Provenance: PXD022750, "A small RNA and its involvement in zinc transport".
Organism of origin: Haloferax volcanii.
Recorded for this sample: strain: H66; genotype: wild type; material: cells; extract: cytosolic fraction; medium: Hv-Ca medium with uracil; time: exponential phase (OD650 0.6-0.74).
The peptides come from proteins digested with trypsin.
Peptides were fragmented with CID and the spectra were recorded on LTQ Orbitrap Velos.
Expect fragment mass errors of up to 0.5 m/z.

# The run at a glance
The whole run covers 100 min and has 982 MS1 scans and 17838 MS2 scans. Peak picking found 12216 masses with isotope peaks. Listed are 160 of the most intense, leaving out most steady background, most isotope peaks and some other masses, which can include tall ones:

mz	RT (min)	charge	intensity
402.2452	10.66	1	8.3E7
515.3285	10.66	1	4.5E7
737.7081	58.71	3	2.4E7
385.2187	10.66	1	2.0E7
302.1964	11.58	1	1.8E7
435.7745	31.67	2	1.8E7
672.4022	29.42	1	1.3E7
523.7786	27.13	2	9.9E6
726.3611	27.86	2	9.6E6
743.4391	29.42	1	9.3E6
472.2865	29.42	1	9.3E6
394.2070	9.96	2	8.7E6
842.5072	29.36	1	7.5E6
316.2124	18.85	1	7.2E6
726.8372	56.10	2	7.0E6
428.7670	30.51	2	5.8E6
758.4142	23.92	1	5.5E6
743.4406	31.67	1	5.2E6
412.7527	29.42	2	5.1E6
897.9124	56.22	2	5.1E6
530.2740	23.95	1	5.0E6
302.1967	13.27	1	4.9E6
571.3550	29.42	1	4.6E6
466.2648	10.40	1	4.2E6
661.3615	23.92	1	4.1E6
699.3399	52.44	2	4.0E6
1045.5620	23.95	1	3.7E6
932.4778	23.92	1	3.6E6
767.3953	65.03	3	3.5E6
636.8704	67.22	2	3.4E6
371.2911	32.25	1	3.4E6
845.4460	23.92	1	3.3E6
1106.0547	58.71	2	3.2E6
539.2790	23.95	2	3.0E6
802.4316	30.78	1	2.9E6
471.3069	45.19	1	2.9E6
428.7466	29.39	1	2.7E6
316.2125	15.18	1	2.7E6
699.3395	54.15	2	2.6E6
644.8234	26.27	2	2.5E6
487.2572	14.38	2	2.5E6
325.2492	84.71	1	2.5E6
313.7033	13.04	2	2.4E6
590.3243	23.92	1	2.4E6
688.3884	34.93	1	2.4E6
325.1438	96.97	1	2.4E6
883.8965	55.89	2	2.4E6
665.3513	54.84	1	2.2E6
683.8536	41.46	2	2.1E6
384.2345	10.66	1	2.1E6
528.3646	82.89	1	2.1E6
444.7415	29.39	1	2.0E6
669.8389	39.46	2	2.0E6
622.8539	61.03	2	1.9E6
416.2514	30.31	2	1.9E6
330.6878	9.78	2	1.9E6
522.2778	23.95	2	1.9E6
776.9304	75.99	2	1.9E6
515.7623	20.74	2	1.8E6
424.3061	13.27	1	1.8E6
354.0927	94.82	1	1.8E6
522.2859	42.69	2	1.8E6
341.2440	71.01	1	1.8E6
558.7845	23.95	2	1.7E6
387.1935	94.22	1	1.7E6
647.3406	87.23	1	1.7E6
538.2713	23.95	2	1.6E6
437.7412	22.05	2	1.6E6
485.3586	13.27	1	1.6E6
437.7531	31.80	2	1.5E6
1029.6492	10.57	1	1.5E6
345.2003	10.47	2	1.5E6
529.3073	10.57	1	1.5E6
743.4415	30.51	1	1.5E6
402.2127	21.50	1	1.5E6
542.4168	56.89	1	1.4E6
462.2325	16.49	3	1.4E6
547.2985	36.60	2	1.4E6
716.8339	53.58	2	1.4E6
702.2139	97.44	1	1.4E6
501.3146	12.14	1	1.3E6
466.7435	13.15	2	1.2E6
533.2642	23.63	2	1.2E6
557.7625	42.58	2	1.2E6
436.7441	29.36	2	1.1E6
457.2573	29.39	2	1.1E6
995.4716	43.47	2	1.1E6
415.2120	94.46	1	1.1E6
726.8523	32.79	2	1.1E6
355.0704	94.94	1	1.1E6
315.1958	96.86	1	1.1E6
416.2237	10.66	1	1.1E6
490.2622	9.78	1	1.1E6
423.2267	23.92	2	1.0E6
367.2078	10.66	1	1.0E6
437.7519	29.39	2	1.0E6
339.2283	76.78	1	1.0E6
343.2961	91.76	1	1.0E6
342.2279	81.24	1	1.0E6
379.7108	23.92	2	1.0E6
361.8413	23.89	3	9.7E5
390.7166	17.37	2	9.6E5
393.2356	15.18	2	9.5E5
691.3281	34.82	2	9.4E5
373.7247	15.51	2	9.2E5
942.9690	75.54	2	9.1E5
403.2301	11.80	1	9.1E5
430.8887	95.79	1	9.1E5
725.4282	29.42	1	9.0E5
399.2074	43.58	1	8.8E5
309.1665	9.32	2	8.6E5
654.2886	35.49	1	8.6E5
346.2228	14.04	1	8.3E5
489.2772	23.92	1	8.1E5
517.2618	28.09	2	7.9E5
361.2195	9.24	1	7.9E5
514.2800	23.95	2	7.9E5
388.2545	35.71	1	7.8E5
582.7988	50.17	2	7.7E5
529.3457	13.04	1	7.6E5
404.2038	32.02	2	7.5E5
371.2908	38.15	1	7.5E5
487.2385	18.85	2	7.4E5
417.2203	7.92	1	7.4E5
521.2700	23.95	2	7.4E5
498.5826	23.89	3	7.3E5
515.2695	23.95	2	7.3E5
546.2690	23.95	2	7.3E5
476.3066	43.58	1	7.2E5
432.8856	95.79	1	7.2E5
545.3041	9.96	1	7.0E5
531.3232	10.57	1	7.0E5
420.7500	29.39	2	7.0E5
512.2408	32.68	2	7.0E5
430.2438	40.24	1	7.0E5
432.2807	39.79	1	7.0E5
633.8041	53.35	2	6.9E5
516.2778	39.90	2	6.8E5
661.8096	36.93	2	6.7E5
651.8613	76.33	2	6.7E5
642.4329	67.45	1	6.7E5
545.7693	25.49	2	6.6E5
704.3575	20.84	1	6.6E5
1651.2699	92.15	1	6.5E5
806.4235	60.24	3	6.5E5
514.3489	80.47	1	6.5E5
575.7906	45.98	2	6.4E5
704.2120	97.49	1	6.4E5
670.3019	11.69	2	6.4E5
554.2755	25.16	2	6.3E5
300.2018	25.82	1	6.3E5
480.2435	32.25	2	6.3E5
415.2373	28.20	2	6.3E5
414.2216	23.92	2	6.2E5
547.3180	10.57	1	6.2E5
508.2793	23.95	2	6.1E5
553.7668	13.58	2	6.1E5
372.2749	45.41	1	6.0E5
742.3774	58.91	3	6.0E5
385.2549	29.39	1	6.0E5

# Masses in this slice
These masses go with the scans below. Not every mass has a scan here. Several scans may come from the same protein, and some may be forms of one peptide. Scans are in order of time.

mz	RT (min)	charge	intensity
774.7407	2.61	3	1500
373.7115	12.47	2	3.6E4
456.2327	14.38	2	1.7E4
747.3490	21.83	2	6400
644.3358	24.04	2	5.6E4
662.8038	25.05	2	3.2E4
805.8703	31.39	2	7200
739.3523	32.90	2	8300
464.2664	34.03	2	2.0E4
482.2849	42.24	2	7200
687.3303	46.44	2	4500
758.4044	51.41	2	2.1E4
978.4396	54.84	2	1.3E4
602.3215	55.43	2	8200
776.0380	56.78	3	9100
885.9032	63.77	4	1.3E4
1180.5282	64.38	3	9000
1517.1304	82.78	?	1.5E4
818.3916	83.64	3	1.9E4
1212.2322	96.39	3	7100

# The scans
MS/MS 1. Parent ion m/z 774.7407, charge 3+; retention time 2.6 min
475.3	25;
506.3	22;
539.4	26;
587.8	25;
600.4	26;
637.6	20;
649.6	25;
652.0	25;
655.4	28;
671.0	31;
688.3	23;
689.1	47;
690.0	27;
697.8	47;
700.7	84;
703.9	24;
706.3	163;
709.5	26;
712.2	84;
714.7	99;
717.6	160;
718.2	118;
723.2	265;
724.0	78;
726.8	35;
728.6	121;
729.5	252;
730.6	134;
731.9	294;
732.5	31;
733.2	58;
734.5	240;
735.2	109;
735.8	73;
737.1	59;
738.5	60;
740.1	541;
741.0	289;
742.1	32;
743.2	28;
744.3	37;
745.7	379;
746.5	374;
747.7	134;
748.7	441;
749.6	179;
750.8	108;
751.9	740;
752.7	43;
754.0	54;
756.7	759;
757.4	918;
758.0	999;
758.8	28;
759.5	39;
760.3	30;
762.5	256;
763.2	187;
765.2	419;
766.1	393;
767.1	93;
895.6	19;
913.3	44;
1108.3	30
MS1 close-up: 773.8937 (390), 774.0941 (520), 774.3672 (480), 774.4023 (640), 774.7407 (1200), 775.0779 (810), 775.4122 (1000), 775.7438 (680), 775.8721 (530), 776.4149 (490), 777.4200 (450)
Peak labels: nothing assigned
Sequence: not identified

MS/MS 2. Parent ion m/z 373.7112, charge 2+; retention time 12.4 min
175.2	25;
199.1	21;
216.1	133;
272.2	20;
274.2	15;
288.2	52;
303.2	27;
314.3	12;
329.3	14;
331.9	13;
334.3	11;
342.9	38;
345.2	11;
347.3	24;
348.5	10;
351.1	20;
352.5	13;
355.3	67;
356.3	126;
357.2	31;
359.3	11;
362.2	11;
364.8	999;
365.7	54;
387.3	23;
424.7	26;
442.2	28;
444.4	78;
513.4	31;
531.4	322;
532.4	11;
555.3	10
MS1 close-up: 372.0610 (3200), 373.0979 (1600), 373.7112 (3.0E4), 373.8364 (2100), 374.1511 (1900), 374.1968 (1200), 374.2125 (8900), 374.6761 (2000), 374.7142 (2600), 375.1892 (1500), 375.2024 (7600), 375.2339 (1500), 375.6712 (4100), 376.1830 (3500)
Peak labels:
m/z 175.2: y1
m/z 288.2: y2
m/z 387.3: y3
m/z 444.4: y4
m/z 531.4: y5
m/z 216.1: b2
m/z 303.2: b3
m/z 513.4: y5-H2O
m/z 199.1: b2-NH3
m/z 442.2: b5-NH3
m/z 364.8: prec-H2O++
m/z 532.4: y5 iso1
Sequence: TNSGVLR 99%
From: Twin-arginine translocation signal domain-containing protein (FQA18_03185, A0A6C0UTX0)

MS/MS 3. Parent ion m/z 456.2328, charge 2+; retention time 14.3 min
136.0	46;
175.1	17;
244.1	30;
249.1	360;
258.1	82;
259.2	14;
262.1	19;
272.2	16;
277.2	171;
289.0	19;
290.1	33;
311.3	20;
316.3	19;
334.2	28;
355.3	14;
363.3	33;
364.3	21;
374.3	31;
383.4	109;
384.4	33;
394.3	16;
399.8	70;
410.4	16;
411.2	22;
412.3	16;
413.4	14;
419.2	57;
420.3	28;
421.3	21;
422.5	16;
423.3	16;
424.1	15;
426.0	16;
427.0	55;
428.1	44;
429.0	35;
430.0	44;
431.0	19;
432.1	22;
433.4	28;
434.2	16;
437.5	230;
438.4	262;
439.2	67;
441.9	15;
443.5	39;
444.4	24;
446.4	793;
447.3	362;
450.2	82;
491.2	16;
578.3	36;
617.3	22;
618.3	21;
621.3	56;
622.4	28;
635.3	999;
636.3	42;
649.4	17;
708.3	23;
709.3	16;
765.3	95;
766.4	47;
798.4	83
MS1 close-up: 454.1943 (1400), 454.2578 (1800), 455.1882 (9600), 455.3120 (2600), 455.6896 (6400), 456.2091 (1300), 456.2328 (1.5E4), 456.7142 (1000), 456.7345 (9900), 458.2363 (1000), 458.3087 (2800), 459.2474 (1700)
Peak labels:
m/z 363.3: y3
m/z 450.2: y4
m/z 578.3: y5
m/z 635.3: y6
m/z 798.4: y7
m/z 399.8: y7++
m/z 277.2: b2
m/z 334.2: b3
m/z 244.1: y2-H2O
m/z 617.3: y6-H2O
m/z 249.1: a2
m/z 136.0: immonium Y
m/z 636.3: y6 iso1
Sequence: LYGQSTSR 99%
From: Helix-turn-helix domain-containing protein (FQA18_06030, A0A6C0UV86)

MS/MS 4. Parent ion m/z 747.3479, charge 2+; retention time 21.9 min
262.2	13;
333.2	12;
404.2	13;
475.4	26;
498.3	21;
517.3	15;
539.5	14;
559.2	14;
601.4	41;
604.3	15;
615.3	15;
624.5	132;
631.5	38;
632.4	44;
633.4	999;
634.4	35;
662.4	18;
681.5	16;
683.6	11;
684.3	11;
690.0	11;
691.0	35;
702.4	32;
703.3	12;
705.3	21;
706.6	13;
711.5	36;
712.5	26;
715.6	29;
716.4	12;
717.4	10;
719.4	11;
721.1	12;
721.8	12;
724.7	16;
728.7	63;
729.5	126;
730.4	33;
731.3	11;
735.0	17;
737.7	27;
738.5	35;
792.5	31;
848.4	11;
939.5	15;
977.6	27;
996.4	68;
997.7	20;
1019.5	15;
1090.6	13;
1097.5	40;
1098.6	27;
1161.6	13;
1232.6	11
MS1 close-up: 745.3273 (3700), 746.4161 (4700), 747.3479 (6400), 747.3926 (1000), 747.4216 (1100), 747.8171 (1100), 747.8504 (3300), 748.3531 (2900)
Peak labels:
m/z 262.2: y2
m/z 333.2: y3
m/z 404.2: y4
m/z 475.4: y5
m/z 604.3: y6
m/z 705.3: y7
m/z 792.5: y8
m/z 996.4: y10
m/z 1097.5: y11
m/z 633.4: y13++
m/z 691.0: y14++
m/z 498.3: b5
m/z 702.4: b7
m/z 1019.5: b10
m/z 1232.6: b13
m/z 624.5: y13-H2O++
m/z 738.5: prec-H2O++
m/z 703.3: b7 iso1
m/z 1098.6: y11 iso1
Sequence: IDPATGM(ox)STEAAASR 99%
From: Ribulose bisphosphate carboxylase (rbcL, A0A8T5D186)

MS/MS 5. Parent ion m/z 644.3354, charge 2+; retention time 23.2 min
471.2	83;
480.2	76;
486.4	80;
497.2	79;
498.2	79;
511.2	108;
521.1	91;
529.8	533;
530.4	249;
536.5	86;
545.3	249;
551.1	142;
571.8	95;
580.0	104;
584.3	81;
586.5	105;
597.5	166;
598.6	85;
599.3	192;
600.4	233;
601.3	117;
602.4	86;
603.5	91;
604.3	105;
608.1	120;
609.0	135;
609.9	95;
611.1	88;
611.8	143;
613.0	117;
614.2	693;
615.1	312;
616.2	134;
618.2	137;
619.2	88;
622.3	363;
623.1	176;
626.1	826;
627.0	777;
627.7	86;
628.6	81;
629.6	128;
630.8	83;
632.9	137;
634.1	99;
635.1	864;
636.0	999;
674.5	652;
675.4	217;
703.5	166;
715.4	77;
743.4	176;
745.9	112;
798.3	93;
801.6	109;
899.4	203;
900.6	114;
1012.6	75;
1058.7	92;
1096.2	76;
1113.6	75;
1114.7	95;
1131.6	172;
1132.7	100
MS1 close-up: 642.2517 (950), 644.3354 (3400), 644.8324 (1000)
Peak labels:
m/z 545.3: y5
m/z 674.5: y6
m/z 1131.6: y11
m/z 614.2: b6
m/z 743.4: b7
m/z 899.4: b9
m/z 1012.6: b10
m/z 480.2: y9-H2O++
m/z 715.4: a7
m/z 471.2: a5 or y4-NH3
m/z 635.1: prec-H2O++
m/z 615.1: b6 iso1
m/z 675.4: y6 iso1
m/z 900.6: b9 iso1
m/z 1132.7: y11 iso1
Sequence: RGPTSDEGVLTR 80%
From: Signal peptidase I (sec11b, D4GYJ8), if the peptide is right

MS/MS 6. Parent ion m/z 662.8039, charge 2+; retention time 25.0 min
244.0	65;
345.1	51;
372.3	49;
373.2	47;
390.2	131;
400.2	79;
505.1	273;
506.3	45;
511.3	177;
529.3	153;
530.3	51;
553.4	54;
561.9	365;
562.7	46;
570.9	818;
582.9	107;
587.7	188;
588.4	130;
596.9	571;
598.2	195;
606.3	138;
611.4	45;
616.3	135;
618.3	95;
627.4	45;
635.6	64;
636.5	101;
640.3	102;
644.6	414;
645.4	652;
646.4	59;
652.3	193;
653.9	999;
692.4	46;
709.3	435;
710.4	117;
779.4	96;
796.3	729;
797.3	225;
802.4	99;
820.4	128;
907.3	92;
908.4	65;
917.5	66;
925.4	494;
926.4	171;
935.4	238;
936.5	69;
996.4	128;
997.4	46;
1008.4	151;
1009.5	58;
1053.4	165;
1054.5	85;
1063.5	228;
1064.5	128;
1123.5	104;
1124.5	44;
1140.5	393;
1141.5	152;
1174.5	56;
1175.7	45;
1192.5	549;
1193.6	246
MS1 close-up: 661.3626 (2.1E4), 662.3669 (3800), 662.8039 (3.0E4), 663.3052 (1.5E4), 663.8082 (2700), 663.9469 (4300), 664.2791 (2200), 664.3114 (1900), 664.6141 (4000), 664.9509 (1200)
Peak labels:
m/z 390.2: y3
m/z 505.1: y4
m/z 652.3: y5
m/z 709.3: y6
m/z 796.3: y7
m/z 925.4: y8
m/z 996.4: y9
m/z 1053.4: y10
m/z 1140.5: y11
m/z 570.9: y11++
m/z 606.3: y12++
m/z 400.2: b5
m/z 529.3: b6
m/z 616.3: b7
m/z 820.4: b9
m/z 935.4: b10
m/z 1063.5: b11
m/z 1192.5: b12
m/z 596.9: b12++
m/z 692.4: y6-NH3
m/z 779.4: y7-NH3
m/z 907.3: y8-H2O
m/z 1123.5: y11-NH3
m/z 561.9: y11-H2O++
m/z 511.3: b6-H2O
m/z 598.2: b7-H2O
m/z 802.4: b9-H2O
m/z 917.5: b10-H2O
m/z 1174.5: b12-H2O
m/z 653.9: prec-H2O++
m/z 506.3: y4 iso1
m/z 530.3: b6 iso1
m/z 710.4: y6 iso1
m/z 797.3: y7 iso1
m/z 926.4: y8 iso1
m/z 936.5: b10 iso1
m/z 997.4: y9 iso1
m/z 1054.5: y10 iso1
m/z 1064.5: b11 iso1
m/z 1124.5: y11-NH3 iso1
m/z 1141.5: y11 iso1
m/z 1175.7: b12-H2O iso1
m/z 1193.6: b12 iso1
Sequence: LASGAESGFDKEN 99%
From: ABC transporter substrate-binding protein (FQA18_17090, A0A558G2W3)

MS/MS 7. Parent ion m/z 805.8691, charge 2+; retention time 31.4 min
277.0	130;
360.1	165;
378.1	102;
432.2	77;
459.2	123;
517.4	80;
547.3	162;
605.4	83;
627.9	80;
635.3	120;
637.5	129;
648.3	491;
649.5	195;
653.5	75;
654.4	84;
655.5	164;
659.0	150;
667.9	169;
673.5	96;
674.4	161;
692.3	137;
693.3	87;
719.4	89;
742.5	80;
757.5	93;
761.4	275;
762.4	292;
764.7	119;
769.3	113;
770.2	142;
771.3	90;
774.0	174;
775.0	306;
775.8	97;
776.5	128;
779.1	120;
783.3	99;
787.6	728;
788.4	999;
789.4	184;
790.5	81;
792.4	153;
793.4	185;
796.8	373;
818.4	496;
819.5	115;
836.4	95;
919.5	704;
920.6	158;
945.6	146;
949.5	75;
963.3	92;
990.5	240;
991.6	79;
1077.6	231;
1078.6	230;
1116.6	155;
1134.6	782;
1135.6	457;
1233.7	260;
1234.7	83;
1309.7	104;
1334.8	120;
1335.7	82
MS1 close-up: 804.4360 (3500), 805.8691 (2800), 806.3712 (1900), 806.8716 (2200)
Peak labels:
m/z 432.2: y3
m/z 547.3: y4
m/z 648.3: y5
m/z 761.4: y6
m/z 818.4: y7
m/z 919.5: y8
m/z 990.5: y9
m/z 1077.6: y10
m/z 1134.6: y11
m/z 1233.7: y12
m/z 1334.8: y13
m/z 667.9: y13++
m/z 277.0: b2
m/z 378.1: b3
m/z 692.3: b7
m/z 793.4: b8
m/z 1116.6: y11-H2O
m/z 459.2: b4-H2O
m/z 945.6: b10-H2O
m/z 796.8: prec-H2O++
m/z 649.5: y5 iso1
m/z 819.5: y7 iso1
m/z 920.6: y8 iso1
m/z 991.6: y9 iso1
m/z 1135.6: y11 iso1
m/z 1234.7: y12 iso1
m/z 1335.7: y13 iso1
Sequence: M(ox)ETVGSATGLTDEQR 99%
From: Acyl-CoA dehydrogenase family protein (JK351_04740, A0A8T5C956)

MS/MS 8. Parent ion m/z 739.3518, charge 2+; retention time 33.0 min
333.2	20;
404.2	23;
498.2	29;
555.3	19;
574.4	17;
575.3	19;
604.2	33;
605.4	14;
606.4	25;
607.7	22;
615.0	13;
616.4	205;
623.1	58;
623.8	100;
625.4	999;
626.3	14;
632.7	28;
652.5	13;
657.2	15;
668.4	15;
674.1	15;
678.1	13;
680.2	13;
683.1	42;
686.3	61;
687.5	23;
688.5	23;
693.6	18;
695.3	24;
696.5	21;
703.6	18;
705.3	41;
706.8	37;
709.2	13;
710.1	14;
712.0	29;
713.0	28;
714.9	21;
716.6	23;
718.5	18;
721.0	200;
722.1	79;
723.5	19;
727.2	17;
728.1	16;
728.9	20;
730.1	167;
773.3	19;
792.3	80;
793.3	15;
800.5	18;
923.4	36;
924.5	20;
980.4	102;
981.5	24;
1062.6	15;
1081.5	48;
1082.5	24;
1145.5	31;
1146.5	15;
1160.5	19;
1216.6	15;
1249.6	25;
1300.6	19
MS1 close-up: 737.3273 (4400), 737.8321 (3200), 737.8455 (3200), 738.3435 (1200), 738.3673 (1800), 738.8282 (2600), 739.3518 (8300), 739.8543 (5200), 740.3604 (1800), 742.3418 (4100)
Compared with scan 4, this peptide measures about 15.99 Da lighter. Shared peaks include scan 4's b5, y3, y4, y6, y7 and y8. Shifted by that mass, divided by the ion's charge: scan 4's b7 to 686.3, b13 to 1216.6, y10 to 980.4, y11 to 1081.5, y13++ to 625.4.
Peak labels:
m/z 333.2: y3
m/z 404.2: y4
m/z 604.2: y6
m/z 705.3: y7
m/z 792.3: y8
m/z 923.4: y9
m/z 980.4: y10
m/z 1081.5: y11
m/z 1249.6: y13
m/z 625.4: y13++
m/z 498.2: b5
m/z 686.3: b7
m/z 773.3: b8
m/z 1145.5: b12
m/z 1216.6: b13
m/z 616.4: y13-H2O++
m/z 730.1: prec-H2O++
m/z 605.4: y6 iso1
m/z 793.3: y8 iso1
m/z 924.5: y9 iso1
m/z 981.5: y10 iso1
m/z 1082.5: y11 iso1
m/z 1146.5: b12 iso1
Sequence: IDPATGMSTEAAASR 99%
From: Ribulose bisphosphate carboxylase (rbcL, A0A8T5D186)

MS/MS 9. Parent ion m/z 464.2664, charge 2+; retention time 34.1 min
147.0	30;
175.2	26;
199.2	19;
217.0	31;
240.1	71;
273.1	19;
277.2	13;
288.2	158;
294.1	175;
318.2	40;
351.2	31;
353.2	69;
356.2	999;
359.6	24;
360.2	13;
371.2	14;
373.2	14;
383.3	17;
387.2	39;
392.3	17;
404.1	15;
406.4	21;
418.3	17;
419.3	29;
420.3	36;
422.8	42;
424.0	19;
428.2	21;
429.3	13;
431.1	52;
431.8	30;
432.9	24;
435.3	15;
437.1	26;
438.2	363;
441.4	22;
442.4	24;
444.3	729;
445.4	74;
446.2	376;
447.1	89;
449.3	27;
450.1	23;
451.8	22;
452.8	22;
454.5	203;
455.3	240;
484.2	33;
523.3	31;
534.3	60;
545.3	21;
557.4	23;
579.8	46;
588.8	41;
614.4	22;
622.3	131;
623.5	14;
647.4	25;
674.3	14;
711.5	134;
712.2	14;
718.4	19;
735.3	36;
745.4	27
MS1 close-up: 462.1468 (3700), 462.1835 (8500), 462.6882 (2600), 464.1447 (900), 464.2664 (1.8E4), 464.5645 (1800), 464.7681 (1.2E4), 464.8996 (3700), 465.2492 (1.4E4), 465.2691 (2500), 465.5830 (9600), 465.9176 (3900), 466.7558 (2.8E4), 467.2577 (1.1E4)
Peak labels:
m/z 175.2: y1
m/z 288.2: y2
m/z 387.2: y3
m/z 444.3: y4
m/z 557.4: y5
m/z 614.4: y6
m/z 711.5: y7
m/z 356.2: y7++
m/z 217.0: b2
m/z 371.2: b4
m/z 484.2: b5
m/z 353.2: b4-H2O
m/z 523.3: b6-H2O
m/z 622.3: b7-H2O
m/z 735.3: b8-H2O
m/z 455.3: prec-H2O++
m/z 445.4: y4 iso1
m/z 623.5: b7-H2O iso1
Sequence: ESPGIGVIR 99%
From: Helix-turn-helix domain-containing protein (FQA18_06030, A0A6C0UV86)

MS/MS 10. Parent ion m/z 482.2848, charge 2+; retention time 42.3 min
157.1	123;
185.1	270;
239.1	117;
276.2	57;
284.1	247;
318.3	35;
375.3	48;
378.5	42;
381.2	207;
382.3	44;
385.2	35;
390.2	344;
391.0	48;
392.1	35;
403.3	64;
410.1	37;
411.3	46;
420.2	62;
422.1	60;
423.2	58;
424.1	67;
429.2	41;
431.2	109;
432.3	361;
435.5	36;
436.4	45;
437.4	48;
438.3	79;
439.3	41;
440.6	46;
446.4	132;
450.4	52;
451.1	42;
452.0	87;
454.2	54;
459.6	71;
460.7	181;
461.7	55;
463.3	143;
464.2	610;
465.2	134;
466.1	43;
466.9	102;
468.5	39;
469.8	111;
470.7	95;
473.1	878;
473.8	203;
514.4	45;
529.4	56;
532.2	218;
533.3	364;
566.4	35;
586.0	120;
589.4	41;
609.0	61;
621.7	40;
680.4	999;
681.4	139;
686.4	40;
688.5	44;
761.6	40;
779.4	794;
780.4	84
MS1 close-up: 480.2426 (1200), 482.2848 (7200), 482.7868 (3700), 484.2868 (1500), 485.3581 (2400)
Peak labels:
m/z 276.2: y2
m/z 375.3: y3
m/z 432.3: y4
m/z 533.3: y5
m/z 680.4: y6
m/z 779.4: y7
m/z 390.2: y7++
m/z 185.1: b2
m/z 284.1: b3
m/z 431.2: b4
m/z 532.2: b5
m/z 589.4: b6
m/z 688.5: b7
m/z 381.2: y7-H2O++
m/z 403.3: a4
m/z 157.1: a2 or y1-H2O
m/z 473.1: prec-H2O++
m/z 681.4: y6 iso1
m/z 780.4: y7 iso1
Sequence: ALVFTGVTR 99%
From: Helix-turn-helix domain-containing protein (FQA18_06030, A0A6C0UV86)

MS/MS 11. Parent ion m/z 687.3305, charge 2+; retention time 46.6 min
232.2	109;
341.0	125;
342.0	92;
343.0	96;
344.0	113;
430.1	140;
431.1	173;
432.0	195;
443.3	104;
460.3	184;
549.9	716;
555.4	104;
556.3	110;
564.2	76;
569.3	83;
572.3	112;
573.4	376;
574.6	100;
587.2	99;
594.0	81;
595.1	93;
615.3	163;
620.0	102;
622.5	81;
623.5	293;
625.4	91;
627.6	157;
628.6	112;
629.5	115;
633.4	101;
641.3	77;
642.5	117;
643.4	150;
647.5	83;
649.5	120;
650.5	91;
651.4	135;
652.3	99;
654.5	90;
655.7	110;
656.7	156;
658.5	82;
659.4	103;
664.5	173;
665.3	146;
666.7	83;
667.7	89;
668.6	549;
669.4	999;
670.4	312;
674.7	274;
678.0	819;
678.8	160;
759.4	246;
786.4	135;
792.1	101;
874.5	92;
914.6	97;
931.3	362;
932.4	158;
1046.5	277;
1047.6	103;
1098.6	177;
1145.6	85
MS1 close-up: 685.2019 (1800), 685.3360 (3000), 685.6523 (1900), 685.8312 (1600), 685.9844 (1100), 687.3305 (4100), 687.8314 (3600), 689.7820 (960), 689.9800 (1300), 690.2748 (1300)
Peak labels:
m/z 460.3: y4
m/z 573.4: y5
m/z 759.4: y7
m/z 874.5: y8
m/z 931.3: y9
m/z 1046.5: y10
m/z 1145.6: y11
m/z 443.3: b4
m/z 615.3: b6
m/z 555.4: y5-H2O
m/z 556.3: y5-NH3
m/z 564.2: y11-H2O++
m/z 678.0: prec-H2O++
m/z 932.4: y9 iso1
m/z 1047.6: y10 iso1
Sequence: IDVDGDADLDAVR 99%
From: ABC transporter ATP-binding protein (JK351_06605, A0A8T5C0E7)

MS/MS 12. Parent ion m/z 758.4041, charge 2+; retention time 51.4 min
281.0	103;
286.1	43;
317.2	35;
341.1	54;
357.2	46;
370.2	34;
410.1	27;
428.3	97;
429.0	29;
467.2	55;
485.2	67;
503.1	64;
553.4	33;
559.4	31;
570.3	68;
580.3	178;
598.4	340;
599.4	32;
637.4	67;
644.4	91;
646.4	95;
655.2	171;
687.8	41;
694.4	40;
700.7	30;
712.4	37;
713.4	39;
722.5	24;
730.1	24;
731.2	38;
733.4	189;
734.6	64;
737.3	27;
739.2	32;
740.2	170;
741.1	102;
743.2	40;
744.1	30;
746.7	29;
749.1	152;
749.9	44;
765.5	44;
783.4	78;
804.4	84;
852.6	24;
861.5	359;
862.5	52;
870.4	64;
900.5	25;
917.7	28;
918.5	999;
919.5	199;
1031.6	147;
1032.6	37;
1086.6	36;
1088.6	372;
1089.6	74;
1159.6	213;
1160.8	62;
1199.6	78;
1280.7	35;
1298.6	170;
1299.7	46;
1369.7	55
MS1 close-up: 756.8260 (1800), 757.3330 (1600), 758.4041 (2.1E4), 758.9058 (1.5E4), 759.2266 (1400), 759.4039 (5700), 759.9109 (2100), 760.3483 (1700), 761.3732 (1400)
Peak labels:
m/z 317.2: y3
m/z 559.4: y5
m/z 646.4: y6
m/z 733.4: y7
m/z 804.4: y8
m/z 861.5: y9
m/z 918.5: y10
m/z 1031.6: y11
m/z 1088.6: y12
m/z 1159.6: y13
m/z 644.4: y15++
m/z 286.1: b3
m/z 357.2: b4
m/z 428.3: b5
m/z 485.2: b6
m/z 598.4: b7
m/z 655.2: b8
m/z 712.4: b9
m/z 783.4: b10
m/z 870.4: b11
m/z 1086.6: b13
m/z 1199.6: b14
m/z 1298.6: b15
m/z 1369.7: b16
m/z 900.5: y10-H2O
m/z 410.1: b5-H2O
m/z 467.2: b6-H2O
m/z 580.3: b7-H2O
m/z 637.4: b8-H2O
m/z 694.4: b9-H2O
m/z 765.5: b10-H2O
m/z 852.6: b11-H2O
m/z 1280.7: b15-H2O
m/z 570.3: a7
m/z 749.1: prec-H2O++
m/z 599.4: b7 iso1
m/z 862.5: y9 iso1
m/z 919.5: y10 iso1
m/z 1032.6: y11 iso1
m/z 1089.6: y12 iso1
m/z 1160.8: y13 iso1
m/z 1299.7: b15 iso1
Sequence: DLGAAGLGGASSELVAK 99%
From: Phosphoribosylformylglycinamidine synthase subunit PurL (purL, A0A558GFG7)

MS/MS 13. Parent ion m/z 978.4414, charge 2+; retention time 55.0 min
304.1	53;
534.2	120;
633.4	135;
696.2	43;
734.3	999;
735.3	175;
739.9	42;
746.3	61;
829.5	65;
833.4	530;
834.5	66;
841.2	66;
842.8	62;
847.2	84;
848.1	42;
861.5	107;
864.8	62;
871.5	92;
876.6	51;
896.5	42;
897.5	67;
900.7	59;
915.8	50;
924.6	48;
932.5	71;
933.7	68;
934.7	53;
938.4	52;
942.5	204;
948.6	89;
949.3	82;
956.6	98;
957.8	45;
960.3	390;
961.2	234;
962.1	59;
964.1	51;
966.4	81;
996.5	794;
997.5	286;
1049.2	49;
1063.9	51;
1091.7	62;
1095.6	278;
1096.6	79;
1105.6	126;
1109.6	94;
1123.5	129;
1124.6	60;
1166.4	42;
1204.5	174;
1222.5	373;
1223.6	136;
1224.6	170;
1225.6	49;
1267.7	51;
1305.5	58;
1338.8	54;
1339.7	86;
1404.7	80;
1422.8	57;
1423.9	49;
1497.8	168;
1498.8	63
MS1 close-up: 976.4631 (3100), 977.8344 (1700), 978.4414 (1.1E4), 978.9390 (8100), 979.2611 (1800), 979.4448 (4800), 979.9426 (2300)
Peak labels:
m/z 304.1: y2
m/z 534.2: y4
m/z 633.4: y5
m/z 734.3: y6
m/z 833.4: y7
m/z 996.5: y8
m/z 1095.6: y9
m/z 1224.6: y10
m/z 1339.7: y11
m/z 1497.8: y13
m/z 871.5: y15++
m/z 861.5: b8
m/z 960.3: b9
m/z 1123.5: b10
m/z 1222.5: b11
m/z 942.5: b9-H2O
m/z 1105.6: b10-H2O
m/z 1204.5: b11-H2O
m/z 1404.7: b13-H2O
m/z 932.5: a9
m/z 735.3: y6 iso1
m/z 834.5: y7 iso1
m/z 961.2: b9 iso1
m/z 997.5: y8 iso1
m/z 1096.6: y9 iso1
m/z 1124.6: b10 iso1
m/z 1223.6: b11 iso1
m/z 1225.6: y10 iso1
m/z 1498.8: y13 iso1
Sequence: ITDEGTDEVYVTVDDER 99%
From: Twin-arginine translocation signal domain-containing protein (FQA18_03185, A0A6C0UTX0)

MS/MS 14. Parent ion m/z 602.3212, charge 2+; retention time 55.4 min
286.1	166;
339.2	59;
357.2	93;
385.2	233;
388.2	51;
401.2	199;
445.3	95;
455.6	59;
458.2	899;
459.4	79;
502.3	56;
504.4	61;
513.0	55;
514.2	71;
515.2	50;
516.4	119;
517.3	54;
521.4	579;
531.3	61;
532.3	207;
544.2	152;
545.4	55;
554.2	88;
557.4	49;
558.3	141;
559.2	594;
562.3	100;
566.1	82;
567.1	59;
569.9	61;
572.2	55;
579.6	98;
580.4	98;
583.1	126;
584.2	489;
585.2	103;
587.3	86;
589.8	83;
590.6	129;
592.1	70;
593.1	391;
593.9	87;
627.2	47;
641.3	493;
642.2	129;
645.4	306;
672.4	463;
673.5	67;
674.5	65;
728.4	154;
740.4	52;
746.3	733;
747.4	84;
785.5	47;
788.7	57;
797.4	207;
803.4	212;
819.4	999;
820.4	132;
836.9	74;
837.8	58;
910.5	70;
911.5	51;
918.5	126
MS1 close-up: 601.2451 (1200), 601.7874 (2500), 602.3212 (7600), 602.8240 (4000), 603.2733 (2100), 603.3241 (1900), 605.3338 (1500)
Peak labels:
m/z 401.2: y3
m/z 458.2: y4
m/z 559.2: y5
m/z 672.4: y6
m/z 819.4: y7
m/z 918.5: y8
m/z 516.4: y9++
m/z 286.1: b3
m/z 385.2: b4
m/z 532.3: b5
m/z 645.4: b6
m/z 746.3: b7
m/z 803.4: b8
m/z 514.2: b5-H2O
m/z 728.4: b7-H2O
m/z 785.5: b8-H2O
m/z 357.2: a4
m/z 593.1: prec-H2O++
m/z 459.4: y4 iso1
m/z 673.5: y6 iso1
m/z 747.4: b7 iso1
m/z 820.4: y7 iso1
Sequence: GDLVFITGPER 99%
From: Signal peptidase I (sec11b, D4GYJ8)

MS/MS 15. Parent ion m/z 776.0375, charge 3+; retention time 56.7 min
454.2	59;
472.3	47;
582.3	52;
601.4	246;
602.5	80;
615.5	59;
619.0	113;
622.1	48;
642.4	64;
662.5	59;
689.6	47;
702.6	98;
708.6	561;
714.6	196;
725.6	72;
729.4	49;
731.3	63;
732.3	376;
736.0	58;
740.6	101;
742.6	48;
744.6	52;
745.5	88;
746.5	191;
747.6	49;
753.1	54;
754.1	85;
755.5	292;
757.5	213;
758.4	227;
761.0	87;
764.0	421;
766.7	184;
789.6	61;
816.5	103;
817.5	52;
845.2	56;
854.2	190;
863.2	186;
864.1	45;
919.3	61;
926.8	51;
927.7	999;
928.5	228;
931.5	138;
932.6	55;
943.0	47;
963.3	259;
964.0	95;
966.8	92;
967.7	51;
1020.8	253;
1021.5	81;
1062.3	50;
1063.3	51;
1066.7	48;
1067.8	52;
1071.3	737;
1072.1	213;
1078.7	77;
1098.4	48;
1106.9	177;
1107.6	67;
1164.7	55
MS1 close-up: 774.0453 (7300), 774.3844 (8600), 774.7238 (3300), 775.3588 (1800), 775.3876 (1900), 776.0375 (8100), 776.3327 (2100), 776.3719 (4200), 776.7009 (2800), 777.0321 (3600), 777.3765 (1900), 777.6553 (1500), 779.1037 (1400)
Peak labels: nothing assigned
Sequence: no reliable match

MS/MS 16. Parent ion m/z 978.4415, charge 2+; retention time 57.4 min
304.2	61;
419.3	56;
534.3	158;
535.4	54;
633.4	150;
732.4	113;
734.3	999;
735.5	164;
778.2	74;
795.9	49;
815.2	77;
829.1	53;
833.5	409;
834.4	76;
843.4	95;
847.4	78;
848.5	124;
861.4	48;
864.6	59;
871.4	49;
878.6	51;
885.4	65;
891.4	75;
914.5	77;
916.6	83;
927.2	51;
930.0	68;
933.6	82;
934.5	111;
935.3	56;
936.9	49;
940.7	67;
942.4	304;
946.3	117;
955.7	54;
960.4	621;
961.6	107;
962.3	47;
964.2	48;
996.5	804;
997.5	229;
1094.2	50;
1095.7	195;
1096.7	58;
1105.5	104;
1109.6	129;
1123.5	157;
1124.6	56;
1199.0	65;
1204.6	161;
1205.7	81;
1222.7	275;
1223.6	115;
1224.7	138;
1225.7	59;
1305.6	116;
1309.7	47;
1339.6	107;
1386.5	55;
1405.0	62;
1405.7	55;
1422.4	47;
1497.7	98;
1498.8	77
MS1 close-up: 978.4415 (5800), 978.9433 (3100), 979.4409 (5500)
Same precursor as scan 13, but 2 min later. The peaks in common include that scan's y6, y7, y8, y9, y10, y11, y13 and y15++.
Peak labels:
m/z 304.2: y2
m/z 419.3: y3
m/z 534.3: y4
m/z 633.4: y5
m/z 734.3: y6
m/z 833.5: y7
m/z 996.5: y8
m/z 1095.7: y9
m/z 1224.7: y10
m/z 1339.6: y11
m/z 1497.7: y13
m/z 871.4: y15++
m/z 732.4: b7
m/z 861.4: b8
m/z 960.4: b9
m/z 1123.5: b10
m/z 1222.7: b11
m/z 843.4: b8-H2O
m/z 942.4: b9-H2O
m/z 1105.5: b10-H2O
m/z 1204.6: b11-H2O
m/z 1305.6: b12-H2O
m/z 1405.7: b13-NH3
m/z 535.4: y4 iso1
m/z 735.5: y6 iso1
m/z 834.4: y7 iso1
m/z 961.6: b9 iso1
m/z 997.5: y8 iso1
m/z 1096.7: y9 iso1
m/z 1124.6: b10 iso1
m/z 1205.7: b11-H2O iso1
m/z 1223.6: b11 iso1
m/z 1225.7: y10 iso1
m/z 1498.8: y13 iso1
Sequence: ITDEGTDEVYVTVDDER 99%
From: Twin-arginine translocation signal domain-containing protein (FQA18_03185, A0A6C0UTX0)

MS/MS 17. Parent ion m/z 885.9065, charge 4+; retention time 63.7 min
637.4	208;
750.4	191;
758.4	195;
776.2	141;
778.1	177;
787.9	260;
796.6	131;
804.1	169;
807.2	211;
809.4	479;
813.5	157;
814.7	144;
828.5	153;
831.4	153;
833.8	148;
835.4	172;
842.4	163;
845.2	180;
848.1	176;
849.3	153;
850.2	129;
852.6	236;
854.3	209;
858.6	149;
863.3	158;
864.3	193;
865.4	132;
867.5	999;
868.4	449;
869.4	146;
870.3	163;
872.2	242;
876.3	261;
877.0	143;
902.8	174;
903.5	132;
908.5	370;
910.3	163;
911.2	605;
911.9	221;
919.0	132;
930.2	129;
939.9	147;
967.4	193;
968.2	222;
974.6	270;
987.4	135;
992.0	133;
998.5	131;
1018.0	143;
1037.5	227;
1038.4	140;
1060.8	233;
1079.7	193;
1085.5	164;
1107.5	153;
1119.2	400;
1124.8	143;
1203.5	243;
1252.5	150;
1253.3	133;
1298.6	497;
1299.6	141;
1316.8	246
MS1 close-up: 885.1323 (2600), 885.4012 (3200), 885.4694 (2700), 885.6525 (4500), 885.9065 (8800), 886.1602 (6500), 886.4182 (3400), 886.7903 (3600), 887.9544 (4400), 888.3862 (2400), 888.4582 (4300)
Peak labels:
m/z 637.4: y5
m/z 809.4: y7
m/z 908.5: y8
m/z 967.4: y17++
m/z 863.3: b10
m/z 1107.5: b12
m/z 804.1: b17++
m/z 919.0: b19++
m/z 1119.2: b22++
m/z 1252.5: b25++
m/z 1316.8: b26++
m/z 758.4: b9-H2O
Sequence: DGLGGASFASEDLAEDAETEDRPAVQVGDPYTEK at M+1 90%
From: Phosphoribosylformylglycinamidine synthase subunit PurL (purL, A0A558GFG7)

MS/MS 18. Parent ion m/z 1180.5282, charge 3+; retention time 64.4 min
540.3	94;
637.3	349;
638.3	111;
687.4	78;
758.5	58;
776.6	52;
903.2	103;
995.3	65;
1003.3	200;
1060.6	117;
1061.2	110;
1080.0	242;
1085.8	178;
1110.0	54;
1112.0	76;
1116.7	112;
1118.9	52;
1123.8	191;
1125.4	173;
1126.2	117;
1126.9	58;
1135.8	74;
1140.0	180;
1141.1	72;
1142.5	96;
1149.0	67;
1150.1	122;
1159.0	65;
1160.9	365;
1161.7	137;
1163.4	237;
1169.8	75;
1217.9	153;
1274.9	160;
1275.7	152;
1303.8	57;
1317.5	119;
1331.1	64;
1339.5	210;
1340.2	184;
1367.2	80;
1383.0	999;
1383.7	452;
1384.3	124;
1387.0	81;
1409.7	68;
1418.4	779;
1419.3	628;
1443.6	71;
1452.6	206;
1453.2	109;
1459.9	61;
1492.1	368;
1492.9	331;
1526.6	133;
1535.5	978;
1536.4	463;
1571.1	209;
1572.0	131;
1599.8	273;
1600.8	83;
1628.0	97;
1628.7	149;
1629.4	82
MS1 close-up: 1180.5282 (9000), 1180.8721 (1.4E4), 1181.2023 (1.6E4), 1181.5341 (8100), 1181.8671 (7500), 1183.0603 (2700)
Peak labels:
m/z 540.3: y4
m/z 637.3: y5
m/z 1303.8: y12
m/z 1459.9: y13
m/z 903.2: y16++
m/z 1003.3: y18++
m/z 1060.6: y19++
m/z 1125.4: y20++
m/z 1160.9: y21++
m/z 1274.9: y23++
m/z 1339.5: y24++
m/z 1383.0: y25++
m/z 1418.4: y26++
m/z 1492.1: y27++
m/z 1571.1: y29++
m/z 1628.0: y31++
m/z 1085.8: y31+++
m/z 1142.5: y33+++
m/z 776.6: b9
m/z 1118.9: b22++
m/z 1452.6: b29++
m/z 687.4: b8-H2O
m/z 758.5: b9-H2O
m/z 1110.0: b22-H2O++
m/z 1535.5: y28++ or b16
m/z 638.3: y5 iso1
Sequence: DGLGGASFASEDLAEDAETEDRPAVQVGDPYTEK 90%
From: Phosphoribosylformylglycinamidine synthase subunit PurL (purL, A0A558GFG7)

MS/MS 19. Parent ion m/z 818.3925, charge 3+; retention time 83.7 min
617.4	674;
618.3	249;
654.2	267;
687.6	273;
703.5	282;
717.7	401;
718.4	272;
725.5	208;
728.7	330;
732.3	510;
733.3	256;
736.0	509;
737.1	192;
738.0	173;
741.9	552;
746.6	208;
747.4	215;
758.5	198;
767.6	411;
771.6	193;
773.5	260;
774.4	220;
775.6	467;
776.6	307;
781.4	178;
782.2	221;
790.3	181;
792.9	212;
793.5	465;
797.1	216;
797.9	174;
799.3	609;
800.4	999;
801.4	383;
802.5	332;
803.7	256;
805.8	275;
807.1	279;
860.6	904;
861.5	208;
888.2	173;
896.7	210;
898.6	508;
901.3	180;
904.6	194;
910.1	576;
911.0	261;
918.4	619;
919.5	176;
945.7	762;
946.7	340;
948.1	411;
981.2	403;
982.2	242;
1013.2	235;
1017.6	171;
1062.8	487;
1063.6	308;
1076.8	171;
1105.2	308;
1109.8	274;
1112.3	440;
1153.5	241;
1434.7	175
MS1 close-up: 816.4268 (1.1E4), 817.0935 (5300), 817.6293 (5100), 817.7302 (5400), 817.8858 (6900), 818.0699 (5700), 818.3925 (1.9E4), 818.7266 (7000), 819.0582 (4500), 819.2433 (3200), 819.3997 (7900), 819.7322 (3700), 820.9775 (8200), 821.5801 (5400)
Peak labels:
m/z 617.4: y6
m/z 732.3: y7
m/z 918.4: y9
m/z 1017.6: y10
m/z 1112.3: y21++
m/z 901.3: b8
m/z 1434.7: b13
m/z 717.7: b13++
m/z 767.6: b14++
m/z 860.6: b16++
m/z 1109.8: b21++
m/z 1153.5: b22++
m/z 758.5: b14-H2O++
m/z 618.3: y6 iso1
m/z 733.3: y7 iso1
m/z 919.5: y9 iso1
Sequence: DLPAFDLEDAFEAVVSDPNTASK at M+2 90%
From: Phosphoribosylformylglycinamidine synthase subunit PurL (purL, A0A558GFG7)

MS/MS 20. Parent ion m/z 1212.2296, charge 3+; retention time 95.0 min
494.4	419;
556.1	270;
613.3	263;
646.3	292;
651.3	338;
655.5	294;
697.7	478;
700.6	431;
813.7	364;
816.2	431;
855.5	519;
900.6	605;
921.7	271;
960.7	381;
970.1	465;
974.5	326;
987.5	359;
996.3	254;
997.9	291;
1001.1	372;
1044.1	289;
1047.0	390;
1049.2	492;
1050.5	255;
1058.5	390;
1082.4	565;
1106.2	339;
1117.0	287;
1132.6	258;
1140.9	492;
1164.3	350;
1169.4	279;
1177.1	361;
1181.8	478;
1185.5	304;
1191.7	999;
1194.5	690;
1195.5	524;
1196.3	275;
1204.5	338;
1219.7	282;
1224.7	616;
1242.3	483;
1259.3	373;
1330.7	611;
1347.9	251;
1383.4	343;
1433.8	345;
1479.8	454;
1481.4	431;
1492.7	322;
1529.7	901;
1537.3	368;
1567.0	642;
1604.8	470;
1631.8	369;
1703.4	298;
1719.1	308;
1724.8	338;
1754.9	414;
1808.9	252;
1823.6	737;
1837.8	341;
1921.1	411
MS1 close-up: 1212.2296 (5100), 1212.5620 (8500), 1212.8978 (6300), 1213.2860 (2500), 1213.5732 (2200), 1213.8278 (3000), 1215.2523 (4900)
Peak labels:
m/z 1537.3: y29++
m/z 1631.8: b17
m/z 997.9: b20++
m/z 1185.5: b24++
Sequence: VASESSNGTWAALQTGADFTDMGATTFDIDGDLIR at M+1 50%; VASESSN(deam)GTWAALQTGADFTDMGATTFDIDGDLIR 5%
A deamidated peptide is hard to tell from a heavier isotope of the unmodified one.
From: Ribulose bisphosphate carboxylase (rbcL, A0A8T5D186), if the peptide is right

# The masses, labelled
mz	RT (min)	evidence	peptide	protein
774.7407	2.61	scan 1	no label	-
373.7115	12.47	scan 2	TNSGVLR	Twin-arginine translocation signal domain-containing protein (A0A6C0UTX0)
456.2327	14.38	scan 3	LYGQSTSR	Helix-turn-helix domain-containing protein (A0A6C0UV86)
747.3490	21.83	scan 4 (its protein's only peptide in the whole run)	IDPATGM(ox)STEAAASR	rbcL (rests on one peptide)
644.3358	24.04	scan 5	RGPTSDEGVLTR (uncertain)	sec11b, if the peptide is right
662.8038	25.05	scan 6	LASGAESGFDKEN	ABC transporter substrate-binding protein (A0A558G2W3)
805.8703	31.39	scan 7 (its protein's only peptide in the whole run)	M(ox)ETVGSATGLTDEQR	Acyl-CoA dehydrogenase family protein (A0A8T5C956) (rests on one peptide)
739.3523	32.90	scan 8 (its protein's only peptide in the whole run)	IDPATGMSTEAAASR	rbcL (rests on one peptide)
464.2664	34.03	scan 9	ESPGIGVIR	Helix-turn-helix domain-containing protein (A0A6C0UV86)
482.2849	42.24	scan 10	ALVFTGVTR	Helix-turn-helix domain-containing protein (A0A6C0UV86)
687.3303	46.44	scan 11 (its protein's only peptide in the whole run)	IDVDGDADLDAVR	ABC transporter ATP-binding protein (A0A8T5C0E7) (rests on one peptide)
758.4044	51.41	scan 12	DLGAAGLGGASSELVAK	purL
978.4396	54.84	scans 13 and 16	ITDEGTDEVYVTVDDER	Twin-arginine translocation signal domain-containing protein (A0A6C0UTX0)
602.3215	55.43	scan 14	GDLVFITGPER	sec11b
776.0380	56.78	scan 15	no label	-
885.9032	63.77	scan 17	DGLGGASFASEDLAEDAETEDRPAVQVGDPYTEK at M+1	purL
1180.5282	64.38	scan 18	DGLGGASFASEDLAEDAETEDRPAVQVGDPYTEK	purL
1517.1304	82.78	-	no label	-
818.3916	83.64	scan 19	DLPAFDLEDAFEAVVSDPNTASK at M+2	purL
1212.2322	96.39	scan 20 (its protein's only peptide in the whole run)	VASESSNGTWAALQTGADFTDMGATTFDIDGDLIR at M+1 (uncertain)	rbcL, if the peptide is right (rests on one peptide)

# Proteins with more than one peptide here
- Scans 2, 13 and 16: 2 peptides of Twin-arginine translocation signal domain-containing protein (FQA18_03185, A0A6C0UTX0). These scans cover residues 67-73 and 82-98 of its 202 residues.
- Scans 3, 9 and 10: 3 peptides of Helix-turn-helix domain-containing protein (FQA18_06030, A0A6C0UV86). These scans cover residues 61-69 and 158-174 of its 235 residues.
- Scans 12, 17, 18 and 19: 3 peptides of Phosphoribosylformylglycinamidine synthase subunit PurL (purL, A0A558GFG7). These scans cover residues 201-234, 254-270 and 374-396 of its 704 residues.